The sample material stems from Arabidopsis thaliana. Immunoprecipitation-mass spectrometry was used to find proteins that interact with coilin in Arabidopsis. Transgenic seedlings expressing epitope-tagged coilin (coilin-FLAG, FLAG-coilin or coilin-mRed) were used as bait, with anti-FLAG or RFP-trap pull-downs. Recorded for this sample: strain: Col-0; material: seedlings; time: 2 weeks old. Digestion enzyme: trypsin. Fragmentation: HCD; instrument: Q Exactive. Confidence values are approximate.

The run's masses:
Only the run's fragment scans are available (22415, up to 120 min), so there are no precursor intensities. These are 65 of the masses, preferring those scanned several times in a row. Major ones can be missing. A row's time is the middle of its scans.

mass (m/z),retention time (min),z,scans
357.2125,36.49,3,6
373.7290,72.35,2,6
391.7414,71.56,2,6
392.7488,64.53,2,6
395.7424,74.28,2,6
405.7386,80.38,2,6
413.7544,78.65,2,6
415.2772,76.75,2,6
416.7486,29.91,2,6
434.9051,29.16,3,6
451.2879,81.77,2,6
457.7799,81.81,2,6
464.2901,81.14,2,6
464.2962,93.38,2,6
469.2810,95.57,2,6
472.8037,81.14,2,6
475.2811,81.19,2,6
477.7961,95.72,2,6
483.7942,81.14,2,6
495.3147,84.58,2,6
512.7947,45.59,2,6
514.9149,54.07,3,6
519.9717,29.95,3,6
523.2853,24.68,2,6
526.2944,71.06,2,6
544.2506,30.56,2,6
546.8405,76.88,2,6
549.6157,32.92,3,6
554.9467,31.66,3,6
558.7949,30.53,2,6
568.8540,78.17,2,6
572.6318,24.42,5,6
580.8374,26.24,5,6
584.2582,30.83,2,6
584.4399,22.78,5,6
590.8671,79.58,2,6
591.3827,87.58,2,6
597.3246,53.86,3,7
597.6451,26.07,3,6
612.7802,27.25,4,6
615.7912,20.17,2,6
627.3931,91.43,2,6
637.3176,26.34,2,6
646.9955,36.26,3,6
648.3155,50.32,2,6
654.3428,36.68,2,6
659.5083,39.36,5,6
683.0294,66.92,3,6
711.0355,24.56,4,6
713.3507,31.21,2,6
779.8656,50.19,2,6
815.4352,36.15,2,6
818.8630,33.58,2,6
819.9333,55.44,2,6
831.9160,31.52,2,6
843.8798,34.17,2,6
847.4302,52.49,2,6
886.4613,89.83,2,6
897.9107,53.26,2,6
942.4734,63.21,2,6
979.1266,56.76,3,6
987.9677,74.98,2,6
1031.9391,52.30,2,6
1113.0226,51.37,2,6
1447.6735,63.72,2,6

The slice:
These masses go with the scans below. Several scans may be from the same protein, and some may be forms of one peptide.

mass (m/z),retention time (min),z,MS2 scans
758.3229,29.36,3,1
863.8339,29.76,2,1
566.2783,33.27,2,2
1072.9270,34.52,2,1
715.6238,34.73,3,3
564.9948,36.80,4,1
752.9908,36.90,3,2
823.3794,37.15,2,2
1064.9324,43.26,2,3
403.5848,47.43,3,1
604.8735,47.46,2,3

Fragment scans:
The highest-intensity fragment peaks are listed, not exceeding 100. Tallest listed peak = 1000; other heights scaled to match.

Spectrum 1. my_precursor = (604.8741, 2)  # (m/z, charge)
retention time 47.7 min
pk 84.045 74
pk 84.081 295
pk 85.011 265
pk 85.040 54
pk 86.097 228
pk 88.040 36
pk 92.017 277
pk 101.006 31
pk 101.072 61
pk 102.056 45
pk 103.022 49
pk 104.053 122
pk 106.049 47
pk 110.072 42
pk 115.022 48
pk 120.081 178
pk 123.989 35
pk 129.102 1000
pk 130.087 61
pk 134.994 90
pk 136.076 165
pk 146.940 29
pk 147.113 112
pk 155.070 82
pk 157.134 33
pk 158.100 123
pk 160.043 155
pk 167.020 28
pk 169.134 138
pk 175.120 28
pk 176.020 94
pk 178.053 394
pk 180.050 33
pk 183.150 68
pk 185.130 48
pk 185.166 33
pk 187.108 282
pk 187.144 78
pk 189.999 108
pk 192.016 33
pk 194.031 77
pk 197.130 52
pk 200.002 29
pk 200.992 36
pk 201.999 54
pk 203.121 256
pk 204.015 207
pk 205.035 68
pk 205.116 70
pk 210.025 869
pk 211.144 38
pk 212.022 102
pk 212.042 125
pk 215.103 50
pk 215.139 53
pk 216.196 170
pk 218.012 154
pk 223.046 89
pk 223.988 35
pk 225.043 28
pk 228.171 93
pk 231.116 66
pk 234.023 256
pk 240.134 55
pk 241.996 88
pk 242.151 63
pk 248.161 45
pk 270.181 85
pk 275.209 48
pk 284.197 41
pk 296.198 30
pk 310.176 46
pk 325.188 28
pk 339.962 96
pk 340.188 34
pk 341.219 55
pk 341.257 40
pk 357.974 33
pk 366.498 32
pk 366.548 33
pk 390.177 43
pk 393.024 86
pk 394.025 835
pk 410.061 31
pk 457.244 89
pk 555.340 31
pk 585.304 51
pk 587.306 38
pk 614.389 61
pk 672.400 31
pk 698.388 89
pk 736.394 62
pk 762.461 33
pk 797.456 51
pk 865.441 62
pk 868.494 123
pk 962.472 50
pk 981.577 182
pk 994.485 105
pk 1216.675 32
Peaks accounted for:
  147.113 y1
  310.176 y2
  457.244 y3
  585.304 y4
  698.388 y5
  797.456 y6
  868.494 y7
  981.577 y8
  555.340 y9++
  228.171 b2
  341.257 b3
  129.102 y1-H2O
  130.087 y1-NH3
  211.144 b2-NH3
  84.045 imm. Q-NH3
  84.081 imm. K-NH3
  86.097 imm. L/I
  101.072 imm. Q
  120.081 imm. F
  136.076 imm. Y
Sequences that fit: {"VKLAVLQFYK": "strong, 90%"}

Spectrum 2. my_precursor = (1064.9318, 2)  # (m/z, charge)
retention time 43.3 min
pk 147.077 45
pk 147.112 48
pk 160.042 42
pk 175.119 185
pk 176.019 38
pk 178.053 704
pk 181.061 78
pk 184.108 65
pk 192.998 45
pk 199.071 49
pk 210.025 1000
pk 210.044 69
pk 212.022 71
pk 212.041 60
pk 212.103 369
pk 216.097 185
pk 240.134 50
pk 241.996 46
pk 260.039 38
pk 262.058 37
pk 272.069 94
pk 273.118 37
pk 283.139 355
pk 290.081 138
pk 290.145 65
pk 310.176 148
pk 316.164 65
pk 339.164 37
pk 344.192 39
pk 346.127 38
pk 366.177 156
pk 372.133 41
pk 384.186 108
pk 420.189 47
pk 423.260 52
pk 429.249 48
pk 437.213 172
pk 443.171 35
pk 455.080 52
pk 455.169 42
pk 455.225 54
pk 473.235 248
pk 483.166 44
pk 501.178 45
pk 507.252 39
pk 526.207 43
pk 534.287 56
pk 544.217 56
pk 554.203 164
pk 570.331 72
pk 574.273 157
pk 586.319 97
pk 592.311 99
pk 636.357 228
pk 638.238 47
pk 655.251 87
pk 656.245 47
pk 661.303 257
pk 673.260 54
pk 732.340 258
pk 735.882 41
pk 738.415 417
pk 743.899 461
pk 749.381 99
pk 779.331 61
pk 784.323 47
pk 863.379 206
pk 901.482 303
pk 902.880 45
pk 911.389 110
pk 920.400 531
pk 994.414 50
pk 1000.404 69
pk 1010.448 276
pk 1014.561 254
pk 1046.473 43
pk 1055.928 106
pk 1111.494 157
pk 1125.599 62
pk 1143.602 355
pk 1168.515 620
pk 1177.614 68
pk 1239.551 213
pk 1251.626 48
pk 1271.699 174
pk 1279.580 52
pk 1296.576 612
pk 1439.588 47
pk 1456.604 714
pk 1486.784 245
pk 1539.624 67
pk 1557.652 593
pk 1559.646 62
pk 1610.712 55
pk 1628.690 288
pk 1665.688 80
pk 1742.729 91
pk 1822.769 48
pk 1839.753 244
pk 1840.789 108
Peaks accounted for:
  175.119 y1
  290.145 y2
  437.213 y3
  574.273 y4
  661.303 y5
  732.340 y6
  863.379 y7
  1010.448 y8
  1111.494 y9
  1168.515 y10
  1239.551 y11
  1296.576 y12
  1456.604 y13
  1557.652 y14
  779.331 y14++
  1628.690 y15
  1742.729 y16
  920.400 y17++
  1000.404 y18++
  290.081 b2
  501.178 b4
  673.260 b6
  273.118 y2-NH3
  420.189 y3-NH3
  1439.588 y13-NH3
  1822.769 y17-NH3
  911.389 y17-H2O++
  272.069 b2-H2O
  483.166 b4-H2O
  554.203 b5-H2O
  655.251 b6-H2O
  1055.928 precursor-H2O++
  184.108 internal PN-CO
  212.103 internal PN
  283.139 internal PNA
  372.133 internal C[Carbamidomethyl]PN
  384.186 internal PNAT
  443.171 internal C[Carbamidomethyl]PNA
  544.217 internal PNATC[Carbamidomethyl]
Sequences that fit: {"EC[Carbamidomethyl]PNATC[Carbamidomethyl]GAGTFMASHFDR": "very strong, 99%"}

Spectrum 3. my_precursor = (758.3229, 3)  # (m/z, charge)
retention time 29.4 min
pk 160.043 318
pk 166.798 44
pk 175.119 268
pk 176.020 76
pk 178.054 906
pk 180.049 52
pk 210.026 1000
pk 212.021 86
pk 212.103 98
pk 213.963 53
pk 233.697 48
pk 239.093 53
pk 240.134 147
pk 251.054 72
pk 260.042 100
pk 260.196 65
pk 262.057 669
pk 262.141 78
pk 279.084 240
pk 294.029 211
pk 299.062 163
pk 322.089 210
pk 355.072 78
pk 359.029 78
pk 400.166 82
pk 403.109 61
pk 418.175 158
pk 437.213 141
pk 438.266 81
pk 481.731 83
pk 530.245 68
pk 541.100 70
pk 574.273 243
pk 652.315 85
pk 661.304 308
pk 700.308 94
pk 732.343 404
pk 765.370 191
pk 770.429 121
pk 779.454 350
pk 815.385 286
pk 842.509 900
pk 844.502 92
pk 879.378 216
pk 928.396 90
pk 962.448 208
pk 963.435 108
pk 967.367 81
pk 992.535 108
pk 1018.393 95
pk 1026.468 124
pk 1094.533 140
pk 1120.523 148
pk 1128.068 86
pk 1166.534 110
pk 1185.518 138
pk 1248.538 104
Relative to scan 2, the neutral mass is about 144.10 Da heavier. Recurring here: scan 2's y1, y3, y4, y5 and y6.
Peaks accounted for:
  175.119 y1
  437.213 y3
  574.273 y4
  661.304 y5
  732.343 y6
  879.378 y7
  928.396 y17++
  418.175 b3
  700.308 b6
  815.385 y7-CH4SO
  962.448 y8-CH4SO
  1120.523 y10-CH4SO
  240.134 b2-H2O
  400.166 b3-H2O
Sequences that fit: {"KEC[Carbamidomethyl]PNATC[Carbamidomethyl]GAGTFM[Oxidation]ASHFDR": "strong, 90%"}

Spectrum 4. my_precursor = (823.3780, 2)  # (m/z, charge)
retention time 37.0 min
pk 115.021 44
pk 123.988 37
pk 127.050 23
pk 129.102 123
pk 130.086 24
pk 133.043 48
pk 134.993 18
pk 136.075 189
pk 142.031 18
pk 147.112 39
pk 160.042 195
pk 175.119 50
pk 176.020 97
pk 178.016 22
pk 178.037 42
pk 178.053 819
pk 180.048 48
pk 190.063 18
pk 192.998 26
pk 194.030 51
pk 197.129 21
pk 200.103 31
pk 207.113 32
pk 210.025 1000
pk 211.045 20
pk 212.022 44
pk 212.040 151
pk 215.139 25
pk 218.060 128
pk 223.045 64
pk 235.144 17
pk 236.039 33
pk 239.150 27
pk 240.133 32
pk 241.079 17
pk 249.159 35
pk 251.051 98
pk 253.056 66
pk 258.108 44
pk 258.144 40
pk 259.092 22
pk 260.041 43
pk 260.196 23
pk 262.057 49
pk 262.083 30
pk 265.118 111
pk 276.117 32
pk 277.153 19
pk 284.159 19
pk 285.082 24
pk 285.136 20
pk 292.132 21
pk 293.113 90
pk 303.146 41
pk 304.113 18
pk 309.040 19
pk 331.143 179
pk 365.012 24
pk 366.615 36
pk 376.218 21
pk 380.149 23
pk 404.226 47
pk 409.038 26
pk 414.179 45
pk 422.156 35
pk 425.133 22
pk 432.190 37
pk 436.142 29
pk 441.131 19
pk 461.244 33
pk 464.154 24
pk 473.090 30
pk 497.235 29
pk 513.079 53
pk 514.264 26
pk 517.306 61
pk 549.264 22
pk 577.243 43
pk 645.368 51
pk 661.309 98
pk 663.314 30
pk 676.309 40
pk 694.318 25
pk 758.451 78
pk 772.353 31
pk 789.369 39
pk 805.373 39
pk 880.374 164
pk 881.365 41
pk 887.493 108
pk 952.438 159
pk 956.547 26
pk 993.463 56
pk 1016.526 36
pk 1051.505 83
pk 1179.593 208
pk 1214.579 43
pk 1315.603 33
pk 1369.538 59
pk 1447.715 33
Peaks accounted for:
  276.117 y2
  661.309 y6
  789.369 y7
  952.438 y8
  1051.505 y9
  1214.579 y10
  1315.603 y11
  218.060 b2
  331.143 b3
  432.190 b4
  694.318 b6
  258.108 y2-H2O
  259.092 y2-NH3
  772.353 y7-NH3
  414.179 b4-H2O
  577.243 b5-H2O
  676.309 b6-H2O
  133.043 a1
  190.063 a2
  303.146 a3
  549.264 internal YQKE
  136.075 imm. Y
Sequences that fit: {"C[Carbamidomethyl]GLTYVYQKEGAQE": "very strong, 99%"}

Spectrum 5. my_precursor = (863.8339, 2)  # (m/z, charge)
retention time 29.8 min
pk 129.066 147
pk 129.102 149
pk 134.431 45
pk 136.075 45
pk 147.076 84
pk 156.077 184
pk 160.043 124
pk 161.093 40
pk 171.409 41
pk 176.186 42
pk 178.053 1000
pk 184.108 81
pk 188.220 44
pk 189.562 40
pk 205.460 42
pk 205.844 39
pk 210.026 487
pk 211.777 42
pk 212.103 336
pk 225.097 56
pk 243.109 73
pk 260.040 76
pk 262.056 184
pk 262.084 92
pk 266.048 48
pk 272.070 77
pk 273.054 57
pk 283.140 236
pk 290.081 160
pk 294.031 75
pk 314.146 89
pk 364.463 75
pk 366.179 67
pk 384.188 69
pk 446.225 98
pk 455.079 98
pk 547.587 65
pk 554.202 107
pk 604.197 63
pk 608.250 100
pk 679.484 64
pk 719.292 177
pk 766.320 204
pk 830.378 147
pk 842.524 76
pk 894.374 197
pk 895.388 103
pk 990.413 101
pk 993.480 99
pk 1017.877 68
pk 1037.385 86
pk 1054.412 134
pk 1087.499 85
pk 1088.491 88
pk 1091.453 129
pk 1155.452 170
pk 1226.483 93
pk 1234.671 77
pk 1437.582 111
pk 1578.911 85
Against scan 2, this peptide measures about 402.20 Da lighter. Recurring here: that scan's b2. Moved by the same mass: that scan's y8 to 608.250 (y5 here), y10 to 766.320 (y7 here), y12 to 894.374 (y9 here), y13 to 1054.412 (y10 here), y14 to 1155.452 (y11 here).
Peaks accounted for:
  156.077 y1
  243.109 y2
  314.146 y3
  608.250 y5
  766.320 y7
  894.374 y9
  1054.412 y10
  1155.452 y11
  1226.483 y12
  1437.582 y14
  719.292 y14++
  290.081 b2
  225.097 y2-H2O
  830.378 y9-CH4SO
  990.413 y10-CH4SO
  1091.453 y11-CH4SO
  272.070 b2-H2O
  554.202 b5-H2O
  262.084 a2
  283.140 internal PNA
  384.188 internal PNAT
Sequences that fit: {"EC[Carbamidomethyl]PNATC[Carbamidomethyl]GAGTFM[Oxidation]ASH": "very strong, 99%"}

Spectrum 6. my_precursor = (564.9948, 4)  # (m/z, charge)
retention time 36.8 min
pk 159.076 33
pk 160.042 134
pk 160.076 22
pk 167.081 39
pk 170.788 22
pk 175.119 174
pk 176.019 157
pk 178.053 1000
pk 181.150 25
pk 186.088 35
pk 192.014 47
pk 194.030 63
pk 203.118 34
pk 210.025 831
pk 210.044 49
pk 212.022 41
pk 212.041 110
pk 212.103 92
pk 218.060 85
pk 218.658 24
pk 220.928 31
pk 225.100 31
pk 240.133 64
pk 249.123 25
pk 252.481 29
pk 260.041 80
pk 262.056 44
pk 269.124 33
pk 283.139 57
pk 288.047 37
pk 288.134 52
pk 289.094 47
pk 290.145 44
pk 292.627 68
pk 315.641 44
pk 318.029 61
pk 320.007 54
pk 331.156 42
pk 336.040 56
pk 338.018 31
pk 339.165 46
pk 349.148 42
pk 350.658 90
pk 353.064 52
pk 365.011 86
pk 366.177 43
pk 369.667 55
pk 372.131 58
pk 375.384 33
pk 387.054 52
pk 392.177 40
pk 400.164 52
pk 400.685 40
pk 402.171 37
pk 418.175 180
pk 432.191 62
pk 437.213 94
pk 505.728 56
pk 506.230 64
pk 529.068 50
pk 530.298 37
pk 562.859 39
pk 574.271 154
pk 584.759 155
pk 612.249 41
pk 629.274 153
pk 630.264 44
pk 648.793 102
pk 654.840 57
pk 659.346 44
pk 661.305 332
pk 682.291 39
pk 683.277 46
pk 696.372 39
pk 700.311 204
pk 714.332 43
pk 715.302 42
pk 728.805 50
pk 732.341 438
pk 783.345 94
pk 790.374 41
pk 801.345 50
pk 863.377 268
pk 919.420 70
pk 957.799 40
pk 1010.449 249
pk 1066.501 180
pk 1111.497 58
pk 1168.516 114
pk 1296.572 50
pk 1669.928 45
Compared with scan 3, this peptide measures about 16.00 Da lighter. The peaks in common include scan 3's b3, b6, y1, y3, y4, y5 and y6. Moved by the same mass: scan 3's y7 to 863.377.
Peaks accounted for:
  175.119 y1
  290.145 y2
  437.213 y3
  574.271 y4
  661.305 y5
  331.156 y5++
  732.341 y6
  863.377 y7
  432.191 y7++
  1010.449 y8
  505.728 y8++
  1111.497 y9
  1168.516 y10
  584.759 y10++
  1296.572 y12
  648.793 y12++
  728.805 y13++
  418.175 b3
  629.274 b5
  700.311 b6
  350.658 b6++
  801.345 b7
  714.332 y6-H2O
  240.133 b2-H2O
  400.164 b3-H2O
  612.249 b5-NH3
  682.291 b6-H2O
  683.277 b6-NH3
  783.345 b7-H2O
  392.177 b7-H2O++
  159.076 internal GT
  186.088 internal NA
  212.103 internal PN
  218.060 internal C[Carbamidomethyl]G
  249.123 internal TF
  283.139 internal PNA
  289.094 internal C[Carbamidomethyl]GA
  372.131 internal C[Carbamidomethyl]PN
  506.230 y8++ 13C
Sequences that fit: {"KEC[Carbamidomethyl]PNATC[Carbamidomethyl]GAGTFMASHFDR": "very strong, 99%"}

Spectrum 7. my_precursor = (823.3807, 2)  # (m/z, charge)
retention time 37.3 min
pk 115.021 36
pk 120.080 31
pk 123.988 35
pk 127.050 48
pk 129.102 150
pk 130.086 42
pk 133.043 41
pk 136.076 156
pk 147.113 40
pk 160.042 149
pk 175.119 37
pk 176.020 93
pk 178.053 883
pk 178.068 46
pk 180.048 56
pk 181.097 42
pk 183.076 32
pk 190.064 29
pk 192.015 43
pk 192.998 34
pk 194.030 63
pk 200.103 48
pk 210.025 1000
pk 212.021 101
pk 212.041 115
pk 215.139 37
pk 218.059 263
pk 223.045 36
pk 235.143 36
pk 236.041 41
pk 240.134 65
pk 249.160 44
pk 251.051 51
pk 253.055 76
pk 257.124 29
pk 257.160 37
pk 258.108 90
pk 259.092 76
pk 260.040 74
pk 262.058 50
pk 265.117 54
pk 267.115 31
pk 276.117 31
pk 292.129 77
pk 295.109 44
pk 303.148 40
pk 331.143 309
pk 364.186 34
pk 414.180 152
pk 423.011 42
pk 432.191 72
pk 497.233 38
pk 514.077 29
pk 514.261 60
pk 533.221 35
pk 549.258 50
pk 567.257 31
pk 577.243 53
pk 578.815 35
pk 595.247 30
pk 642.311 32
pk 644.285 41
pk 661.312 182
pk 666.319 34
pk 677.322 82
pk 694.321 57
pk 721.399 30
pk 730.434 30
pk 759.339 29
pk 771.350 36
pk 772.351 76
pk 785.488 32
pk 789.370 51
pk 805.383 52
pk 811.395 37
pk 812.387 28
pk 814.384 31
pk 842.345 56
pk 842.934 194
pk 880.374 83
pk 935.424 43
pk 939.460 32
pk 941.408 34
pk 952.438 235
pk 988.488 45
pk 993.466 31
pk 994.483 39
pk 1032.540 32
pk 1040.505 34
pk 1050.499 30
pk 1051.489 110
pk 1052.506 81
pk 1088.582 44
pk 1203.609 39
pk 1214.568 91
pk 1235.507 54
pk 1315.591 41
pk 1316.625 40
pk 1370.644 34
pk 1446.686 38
The same precursor as scan 4 and at about the same time. Recurring here: scan 4's b4, b6, y2, y6, y7, y8, y9 and y10.
Peaks accounted for:
  276.117 y2
  533.221 y5
  661.312 y6
  789.370 y7
  952.438 y8
  1051.489 y9
  1214.568 y10
  218.059 b2
  331.143 b3
  432.191 b4
  595.247 b5
  694.321 b6
  1370.644 b12
  258.108 y2-H2O
  259.092 y2-NH3
  644.285 y6-NH3
  771.350 y7-H2O
  772.351 y7-NH3
  414.180 b4-H2O
  577.243 b5-H2O
  133.043 a1
  190.064 a2
  303.148 a3
  567.257 a5
  814.384 precursor-H2O++
  257.124 internal GAQ
  364.186 internal TYV
  136.076 imm. Y
Sequences that fit: {"C[Carbamidomethyl]GLTYVYQKEGAQE": "very strong, 99%"}

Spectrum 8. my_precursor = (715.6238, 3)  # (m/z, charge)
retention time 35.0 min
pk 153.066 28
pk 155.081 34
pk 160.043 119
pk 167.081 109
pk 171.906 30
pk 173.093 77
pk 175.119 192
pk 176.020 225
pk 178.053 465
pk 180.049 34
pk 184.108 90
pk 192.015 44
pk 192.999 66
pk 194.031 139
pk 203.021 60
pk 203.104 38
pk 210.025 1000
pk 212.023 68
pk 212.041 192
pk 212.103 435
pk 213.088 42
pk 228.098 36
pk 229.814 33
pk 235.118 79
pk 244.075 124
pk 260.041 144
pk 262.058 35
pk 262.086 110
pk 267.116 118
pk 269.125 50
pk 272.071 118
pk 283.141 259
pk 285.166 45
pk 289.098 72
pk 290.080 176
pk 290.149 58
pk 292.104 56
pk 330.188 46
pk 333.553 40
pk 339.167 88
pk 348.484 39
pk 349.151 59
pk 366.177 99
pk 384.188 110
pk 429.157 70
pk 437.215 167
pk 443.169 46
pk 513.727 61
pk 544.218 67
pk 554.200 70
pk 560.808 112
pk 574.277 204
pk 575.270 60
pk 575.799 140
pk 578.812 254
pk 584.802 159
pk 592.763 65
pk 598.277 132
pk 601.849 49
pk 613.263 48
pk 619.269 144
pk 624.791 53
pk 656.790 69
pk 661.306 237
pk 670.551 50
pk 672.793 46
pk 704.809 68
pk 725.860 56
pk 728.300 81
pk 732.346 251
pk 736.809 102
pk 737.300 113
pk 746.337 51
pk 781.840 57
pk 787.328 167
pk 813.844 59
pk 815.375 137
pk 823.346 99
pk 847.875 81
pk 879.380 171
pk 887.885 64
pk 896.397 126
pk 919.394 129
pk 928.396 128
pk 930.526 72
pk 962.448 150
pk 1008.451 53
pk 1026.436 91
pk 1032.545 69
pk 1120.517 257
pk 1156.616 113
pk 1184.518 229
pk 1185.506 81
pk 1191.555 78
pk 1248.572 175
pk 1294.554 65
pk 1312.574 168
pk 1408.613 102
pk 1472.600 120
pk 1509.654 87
Against scan 2, this peptide measures about 16.00 Da heavier. Shared peaks include that scan's b2, y1, y2, y3, y4, y5 and y6. Shifted by that mass: that scan's y7 to 879.380, y8 to 1026.436, y10 to 1184.518, y12 to 1312.574, y13 to 1472.600.
Peaks accounted for:
  175.119 y1
  290.149 y2
  437.215 y3
  574.277 y4
  661.306 y5
  732.346 y6
  879.380 y7
  1026.436 y8
  513.727 y8++
  1184.518 y10
  592.763 y10++
  1312.574 y12
  656.790 y12++
  1472.600 y13
  736.809 y13++
  787.328 y14++
  928.396 y17++
  290.080 b2
  815.375 y7-CH4SO
  962.448 y8-CH4SO
  1120.517 y10-CH4SO
  1191.555 y11-CH4SO
  619.269 y11-H2O++
  1248.572 y12-CH4SO
  1294.554 y12-H2O
  624.791 y12-CH4SO++
  1408.613 y13-CH4SO
  704.809 y13-CH4SO++
  728.300 y13-NH3++
  1509.654 y14-CH4SO
  813.844 y15-H2O++
  896.397 y17-CH4SO++
  919.394 y17-H2O++
  272.071 b2-H2O
  554.200 b5-H2O
  262.086 a2
  283.141 internal PNA
  289.098 internal C[Carbamidomethyl]GA
  384.188 internal PNAT
  443.169 internal C[Carbamidomethyl]PNA
  544.218 internal PNATC[Carbamidomethyl]
Sequences that fit: {"EC[Carbamidomethyl]PNATC[Carbamidomethyl]GAGTFM[Oxidation]ASHFDR": "very strong, 99%"}

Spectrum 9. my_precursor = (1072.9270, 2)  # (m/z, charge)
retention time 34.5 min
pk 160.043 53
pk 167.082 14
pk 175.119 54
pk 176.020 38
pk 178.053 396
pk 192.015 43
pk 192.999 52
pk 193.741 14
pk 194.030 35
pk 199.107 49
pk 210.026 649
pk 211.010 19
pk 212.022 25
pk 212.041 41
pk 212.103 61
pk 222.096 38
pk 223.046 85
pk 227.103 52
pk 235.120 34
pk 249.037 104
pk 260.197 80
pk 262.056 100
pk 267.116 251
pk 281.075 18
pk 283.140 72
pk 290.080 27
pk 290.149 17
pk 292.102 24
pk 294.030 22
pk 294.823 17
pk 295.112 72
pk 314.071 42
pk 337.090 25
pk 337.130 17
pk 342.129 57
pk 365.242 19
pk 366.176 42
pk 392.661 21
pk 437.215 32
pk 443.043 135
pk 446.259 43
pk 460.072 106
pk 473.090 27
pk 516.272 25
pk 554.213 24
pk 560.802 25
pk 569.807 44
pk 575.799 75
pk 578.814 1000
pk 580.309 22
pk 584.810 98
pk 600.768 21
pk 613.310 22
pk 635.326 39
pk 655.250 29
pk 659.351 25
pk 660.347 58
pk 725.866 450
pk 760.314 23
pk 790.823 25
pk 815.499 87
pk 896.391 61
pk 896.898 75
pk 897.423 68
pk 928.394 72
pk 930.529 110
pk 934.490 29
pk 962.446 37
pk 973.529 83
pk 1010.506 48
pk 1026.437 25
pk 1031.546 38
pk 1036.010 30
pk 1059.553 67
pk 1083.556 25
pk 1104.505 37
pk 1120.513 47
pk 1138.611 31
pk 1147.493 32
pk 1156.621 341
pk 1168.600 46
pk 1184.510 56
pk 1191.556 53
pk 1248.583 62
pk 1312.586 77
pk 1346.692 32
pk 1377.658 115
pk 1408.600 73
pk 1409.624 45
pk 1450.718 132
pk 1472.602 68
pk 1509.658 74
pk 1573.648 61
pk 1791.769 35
The same neutral mass as scan 8, in a different charge state and at about the same time. Recurring here: that scan's y1, y2, y3, y8, y10, y12, y13 and y17++.
Peaks accounted for:
  175.119 y1
  290.149 y2
  437.215 y3
  1026.437 y8
  1184.510 y10
  1312.586 y12
  1472.602 y13
  1573.648 y14
  928.394 y17++
  290.080 b2
  962.446 y8-CH4SO
  1120.513 y10-CH4SO
  1191.556 y11-CH4SO
  1408.600 y13-CH4SO
  1509.658 y14-CH4SO
  896.391 y17-CH4SO++
  655.250 b6-H2O
  896.898 y17-CH4SO++ 13C
Sequences that fit: {"EC[Carbamidomethyl]PNATC[Carbamidomethyl]GAGTFM[Oxidation]ASHFDR": "strong, 90%"}

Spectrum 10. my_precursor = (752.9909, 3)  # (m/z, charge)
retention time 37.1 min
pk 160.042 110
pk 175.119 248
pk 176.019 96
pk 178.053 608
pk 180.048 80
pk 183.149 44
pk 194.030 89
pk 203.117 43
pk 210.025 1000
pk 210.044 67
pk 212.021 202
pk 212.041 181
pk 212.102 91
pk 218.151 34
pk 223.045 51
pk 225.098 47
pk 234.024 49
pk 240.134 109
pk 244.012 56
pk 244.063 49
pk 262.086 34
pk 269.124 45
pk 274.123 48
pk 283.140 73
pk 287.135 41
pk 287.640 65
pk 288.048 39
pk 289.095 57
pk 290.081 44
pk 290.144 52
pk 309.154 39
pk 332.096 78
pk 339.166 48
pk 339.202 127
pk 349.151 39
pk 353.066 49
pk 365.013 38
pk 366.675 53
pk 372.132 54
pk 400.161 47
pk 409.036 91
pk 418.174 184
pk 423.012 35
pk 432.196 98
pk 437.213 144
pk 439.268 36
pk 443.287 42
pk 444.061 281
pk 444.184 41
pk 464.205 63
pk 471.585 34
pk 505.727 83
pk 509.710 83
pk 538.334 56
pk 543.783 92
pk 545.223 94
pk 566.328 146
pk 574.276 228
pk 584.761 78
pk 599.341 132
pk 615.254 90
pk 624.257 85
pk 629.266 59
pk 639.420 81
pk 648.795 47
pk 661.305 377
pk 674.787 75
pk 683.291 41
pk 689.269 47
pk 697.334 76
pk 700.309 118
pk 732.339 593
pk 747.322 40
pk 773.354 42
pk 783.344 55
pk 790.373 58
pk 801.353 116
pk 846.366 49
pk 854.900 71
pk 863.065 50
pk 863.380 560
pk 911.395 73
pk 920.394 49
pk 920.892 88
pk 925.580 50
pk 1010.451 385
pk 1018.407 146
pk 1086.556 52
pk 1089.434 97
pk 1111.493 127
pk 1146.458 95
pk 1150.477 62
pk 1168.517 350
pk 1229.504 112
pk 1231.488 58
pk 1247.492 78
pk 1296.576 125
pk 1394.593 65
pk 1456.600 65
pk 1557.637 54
The same neutral mass as scan 6, at another charge and at about the same time. The peaks in common include scan 6's y7++, y8, y8++, y9, y10, y10++, y12 and y12++.
Peaks accounted for:
  175.119 y1
  290.144 y2
  437.213 y3
  574.276 y4
  287.640 y4++
  661.305 y5
  732.339 y6
  366.675 y6++
  863.380 y7
  432.196 y7++
  1010.451 y8
  505.727 y8++
  1111.493 y9
  1168.517 y10
  584.761 y10++
  1296.576 y12
  648.795 y12++
  1456.600 y13
  1557.637 y14
  920.394 y17++
  418.174 b3
  629.266 b5
  700.309 b6
  801.353 b7
  1018.407 b9
  509.710 b9++
  1089.434 b10
  545.223 b10++
  1146.458 b11
  1247.492 b12
  624.257 b12++
  1394.593 b13
  846.366 y7-NH3
  911.395 y17-H2O++
  240.134 b2-H2O
  400.161 b3-H2O
  683.291 b6-NH3
  783.344 b7-H2O
  1229.504 b12-H2O
  615.254 b12-H2O++
  689.269 b13-NH3++
  773.354 a7
  747.322 precursor-NH3+++
  212.102 internal PN
  225.098 internal SH
  262.086 internal TC[Carbamidomethyl]
  269.124 internal NAT-H2O
  283.140 internal PNA
  287.135 internal NAT
  289.095 internal C[Carbamidomethyl]GA
  290.081 internal EC[Carbamidomethyl]
  372.132 internal C[Carbamidomethyl]PN
  920.892 y17++ 13C
Sequences that fit: {"KEC[Carbamidomethyl]PNATC[Carbamidomethyl]GAGTFMASHFDR": "very strong, 99%"}

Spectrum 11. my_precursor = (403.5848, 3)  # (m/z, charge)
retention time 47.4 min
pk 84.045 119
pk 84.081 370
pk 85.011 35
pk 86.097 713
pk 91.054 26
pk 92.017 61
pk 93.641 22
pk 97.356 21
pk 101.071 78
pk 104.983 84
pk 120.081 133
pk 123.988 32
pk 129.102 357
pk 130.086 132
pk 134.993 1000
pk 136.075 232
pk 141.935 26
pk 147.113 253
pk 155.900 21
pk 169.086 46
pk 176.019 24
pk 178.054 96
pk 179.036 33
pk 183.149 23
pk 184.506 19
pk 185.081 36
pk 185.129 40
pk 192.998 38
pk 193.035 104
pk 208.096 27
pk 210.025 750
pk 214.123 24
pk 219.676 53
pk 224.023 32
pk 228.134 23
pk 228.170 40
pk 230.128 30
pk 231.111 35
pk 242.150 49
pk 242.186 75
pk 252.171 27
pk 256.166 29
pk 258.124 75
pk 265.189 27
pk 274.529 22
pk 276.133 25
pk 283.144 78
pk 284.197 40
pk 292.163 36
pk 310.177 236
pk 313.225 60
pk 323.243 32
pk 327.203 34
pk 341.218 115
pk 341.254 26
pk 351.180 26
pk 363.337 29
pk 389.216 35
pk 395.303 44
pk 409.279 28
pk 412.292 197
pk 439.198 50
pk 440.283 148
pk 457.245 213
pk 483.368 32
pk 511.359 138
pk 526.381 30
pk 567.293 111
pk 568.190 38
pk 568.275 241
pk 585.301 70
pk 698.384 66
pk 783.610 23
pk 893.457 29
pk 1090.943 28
The same neutral mass as scan 1, at another charge and at about the same time. Recurring here: that scan's b2, b3, y1, y2, y3, y4 and y5.
Peaks accounted for:
  147.113 y1
  310.177 y2
  457.245 y3
  585.301 y4
  698.384 y5
  228.170 b2
  341.254 b3
  412.292 b4
  511.359 b5
  129.102 y1-H2O
  130.086 y1-NH3
  292.163 y2-H2O
  567.293 y4-H2O
  568.275 y4-NH3
  323.243 b3-H2O
  483.368 a5
  284.197 internal LAV
  313.225 internal KLA
  341.218 internal VLQ
  389.216 internal LQF
  439.198 internal QFY
  84.045 imm. Q-NH3
  84.081 imm. K-NH3
  86.097 imm. L/I
  101.071 imm. Q
  120.081 imm. F
  136.075 imm. Y
Sequences that fit: {"VKLAVLQFYK": "very strong, 99%"}

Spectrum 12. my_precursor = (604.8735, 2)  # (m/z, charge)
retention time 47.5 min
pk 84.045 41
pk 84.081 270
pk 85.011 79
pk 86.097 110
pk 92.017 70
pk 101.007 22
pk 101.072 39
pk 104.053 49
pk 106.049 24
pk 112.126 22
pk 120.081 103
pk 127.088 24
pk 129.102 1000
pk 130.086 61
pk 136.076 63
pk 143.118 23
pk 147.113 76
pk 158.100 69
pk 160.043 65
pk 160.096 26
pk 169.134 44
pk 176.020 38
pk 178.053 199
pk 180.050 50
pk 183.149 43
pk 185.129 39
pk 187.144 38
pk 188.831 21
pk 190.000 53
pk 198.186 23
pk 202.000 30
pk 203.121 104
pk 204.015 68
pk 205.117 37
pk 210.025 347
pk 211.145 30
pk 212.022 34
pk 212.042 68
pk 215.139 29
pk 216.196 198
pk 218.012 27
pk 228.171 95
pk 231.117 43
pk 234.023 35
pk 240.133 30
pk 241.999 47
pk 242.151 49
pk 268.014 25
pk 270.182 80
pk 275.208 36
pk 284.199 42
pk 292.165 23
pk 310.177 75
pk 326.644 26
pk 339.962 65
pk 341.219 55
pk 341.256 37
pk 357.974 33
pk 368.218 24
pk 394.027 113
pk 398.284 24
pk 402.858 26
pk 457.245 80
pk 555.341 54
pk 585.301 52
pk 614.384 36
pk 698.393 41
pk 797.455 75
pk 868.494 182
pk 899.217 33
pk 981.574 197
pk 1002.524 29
The same neutral mass as scan 11, at another charge and at about the same time. Recurring here: that scan's b2, b3, y1, y2, y3, y4 and y5.
Peaks accounted for:
  147.113 y1
  310.177 y2
  457.245 y3
  585.301 y4
  698.393 y5
  797.455 y6
  868.494 y7
  981.574 y8
  555.341 y9++
  228.171 b2
  341.256 b3
  129.102 y1-H2O
  130.086 y1-NH3
  292.165 y2-H2O
  211.145 b2-NH3
  284.199 internal LAV
  341.219 internal VLQ
  84.045 imm. Q-NH3
  84.081 imm. K-NH3
  86.097 imm. L/I
  101.072 imm. Q
  120.081 imm. F
  136.076 imm. Y
Sequences that fit: {"VKLAVLQFYK": "very strong, 99%"}

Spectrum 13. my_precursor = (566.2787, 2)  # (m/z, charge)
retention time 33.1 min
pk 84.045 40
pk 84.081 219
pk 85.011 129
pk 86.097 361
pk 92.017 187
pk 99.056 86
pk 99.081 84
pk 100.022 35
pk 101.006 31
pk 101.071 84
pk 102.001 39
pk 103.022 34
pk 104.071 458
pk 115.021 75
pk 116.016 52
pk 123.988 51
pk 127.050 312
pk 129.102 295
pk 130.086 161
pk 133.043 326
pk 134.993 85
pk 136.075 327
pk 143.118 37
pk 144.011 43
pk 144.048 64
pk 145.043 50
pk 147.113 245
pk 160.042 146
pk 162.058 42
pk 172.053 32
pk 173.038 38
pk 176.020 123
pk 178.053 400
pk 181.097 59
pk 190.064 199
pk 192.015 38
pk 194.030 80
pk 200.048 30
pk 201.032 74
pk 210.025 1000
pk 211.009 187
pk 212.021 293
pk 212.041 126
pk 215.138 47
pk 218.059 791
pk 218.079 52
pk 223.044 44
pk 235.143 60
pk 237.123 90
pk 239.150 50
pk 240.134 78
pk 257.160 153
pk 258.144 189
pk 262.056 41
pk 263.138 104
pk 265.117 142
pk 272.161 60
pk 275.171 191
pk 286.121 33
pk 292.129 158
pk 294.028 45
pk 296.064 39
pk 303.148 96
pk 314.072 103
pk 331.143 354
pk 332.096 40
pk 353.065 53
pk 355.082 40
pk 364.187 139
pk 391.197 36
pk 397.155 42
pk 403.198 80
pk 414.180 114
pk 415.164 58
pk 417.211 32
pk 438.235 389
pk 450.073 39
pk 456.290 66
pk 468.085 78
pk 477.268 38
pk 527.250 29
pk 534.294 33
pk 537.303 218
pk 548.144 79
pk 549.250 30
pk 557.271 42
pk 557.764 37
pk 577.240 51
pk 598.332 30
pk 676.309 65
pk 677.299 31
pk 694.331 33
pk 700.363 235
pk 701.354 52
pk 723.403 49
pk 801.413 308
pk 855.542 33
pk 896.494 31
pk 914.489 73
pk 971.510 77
Compared with scan 4, the neutral mass is about 514.20 Da lighter. The peaks in common include that scan's b2 and b3. Shifted by that mass: that scan's y6 to 147.113 (y1 here), y7 to 275.171 (y2 here), y8 to 438.235 (y3 here), y9 to 537.303 (y4 here), y11 to 801.413 (y6 here).
Peaks accounted for:
  147.113 y1
  275.171 y2
  438.235 y3
  537.303 y4
  700.363 y5
  801.413 y6
  914.489 y7
  971.510 y8
  218.059 b2
  331.143 b3
  129.102 y1-H2O
  130.086 y1-NH3
  257.160 y2-H2O
  258.144 y2-NH3
  896.494 y7-H2O
  200.048 b2-H2O
  414.180 b4-H2O
  577.240 b5-H2O
  676.309 b6-H2O
  133.043 a1
  190.064 a2
  303.148 a3
  557.271 precursor-H2O++
  557.764 precursor-NH3++
  272.161 internal GLT
  364.187 internal TYV
  391.197 internal VYQ
  477.268 internal LTYV
  527.250 internal TYVY
  84.045 imm. Q-NH3
  84.081 imm. K-NH3
  86.097 imm. L/I
  101.071 imm. Q
  136.075 imm. Y
Sequences that fit: {"C[Carbamidomethyl]GLTYVYQK": "very strong, 99%"}

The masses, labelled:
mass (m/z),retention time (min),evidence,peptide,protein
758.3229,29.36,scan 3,KEC[Carbamidomethyl]PNATC[Carbamidomethyl]GAGTFM[Oxidation]ASHFDR,RPS27AB (or a close relative)
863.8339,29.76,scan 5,EC[Carbamidomethyl]PNATC[Carbamidomethyl]GAGTFM[Oxidation]ASH,RPS27AB (or a close relative)
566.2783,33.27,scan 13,C[Carbamidomethyl]GLTYVYQK,RPS27AB (or a close relative)
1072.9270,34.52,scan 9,EC[Carbamidomethyl]PNATC[Carbamidomethyl]GAGTFM[Oxidation]ASHFDR,RPS27AB (or a close relative)
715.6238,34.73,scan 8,EC[Carbamidomethyl]PNATC[Carbamidomethyl]GAGTFM[Oxidation]ASHFDR,RPS27AB (or a close relative)
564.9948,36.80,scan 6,KEC[Carbamidomethyl]PNATC[Carbamidomethyl]GAGTFMASHFDR,RPS27AB (or a close relative)
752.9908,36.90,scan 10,KEC[Carbamidomethyl]PNATC[Carbamidomethyl]GAGTFMASHFDR,RPS27AB (or a close relative)
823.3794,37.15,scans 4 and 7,C[Carbamidomethyl]GLTYVYQKEGAQE,RPS27AB
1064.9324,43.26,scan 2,EC[Carbamidomethyl]PNATC[Carbamidomethyl]GAGTFMASHFDR,RPS27AB (or a close relative)
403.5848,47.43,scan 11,VKLAVLQFYK,RPS27AB (or a close relative)
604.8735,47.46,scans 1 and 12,VKLAVLQFYK,RPS27AB (or a close relative)

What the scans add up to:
- Scans 1, 2, 3, 4, 5, 6, 7, 8, 9, 10, 11, 12 and 13: 6 peptides of Ubiquitin-ribosomal protein eS31y fusion protein (RPS27AB, P59232). These scans cover residues 98-107, 119-138 and 144-157 of its 157 residues. 5 of the peptides could also come from a close relative.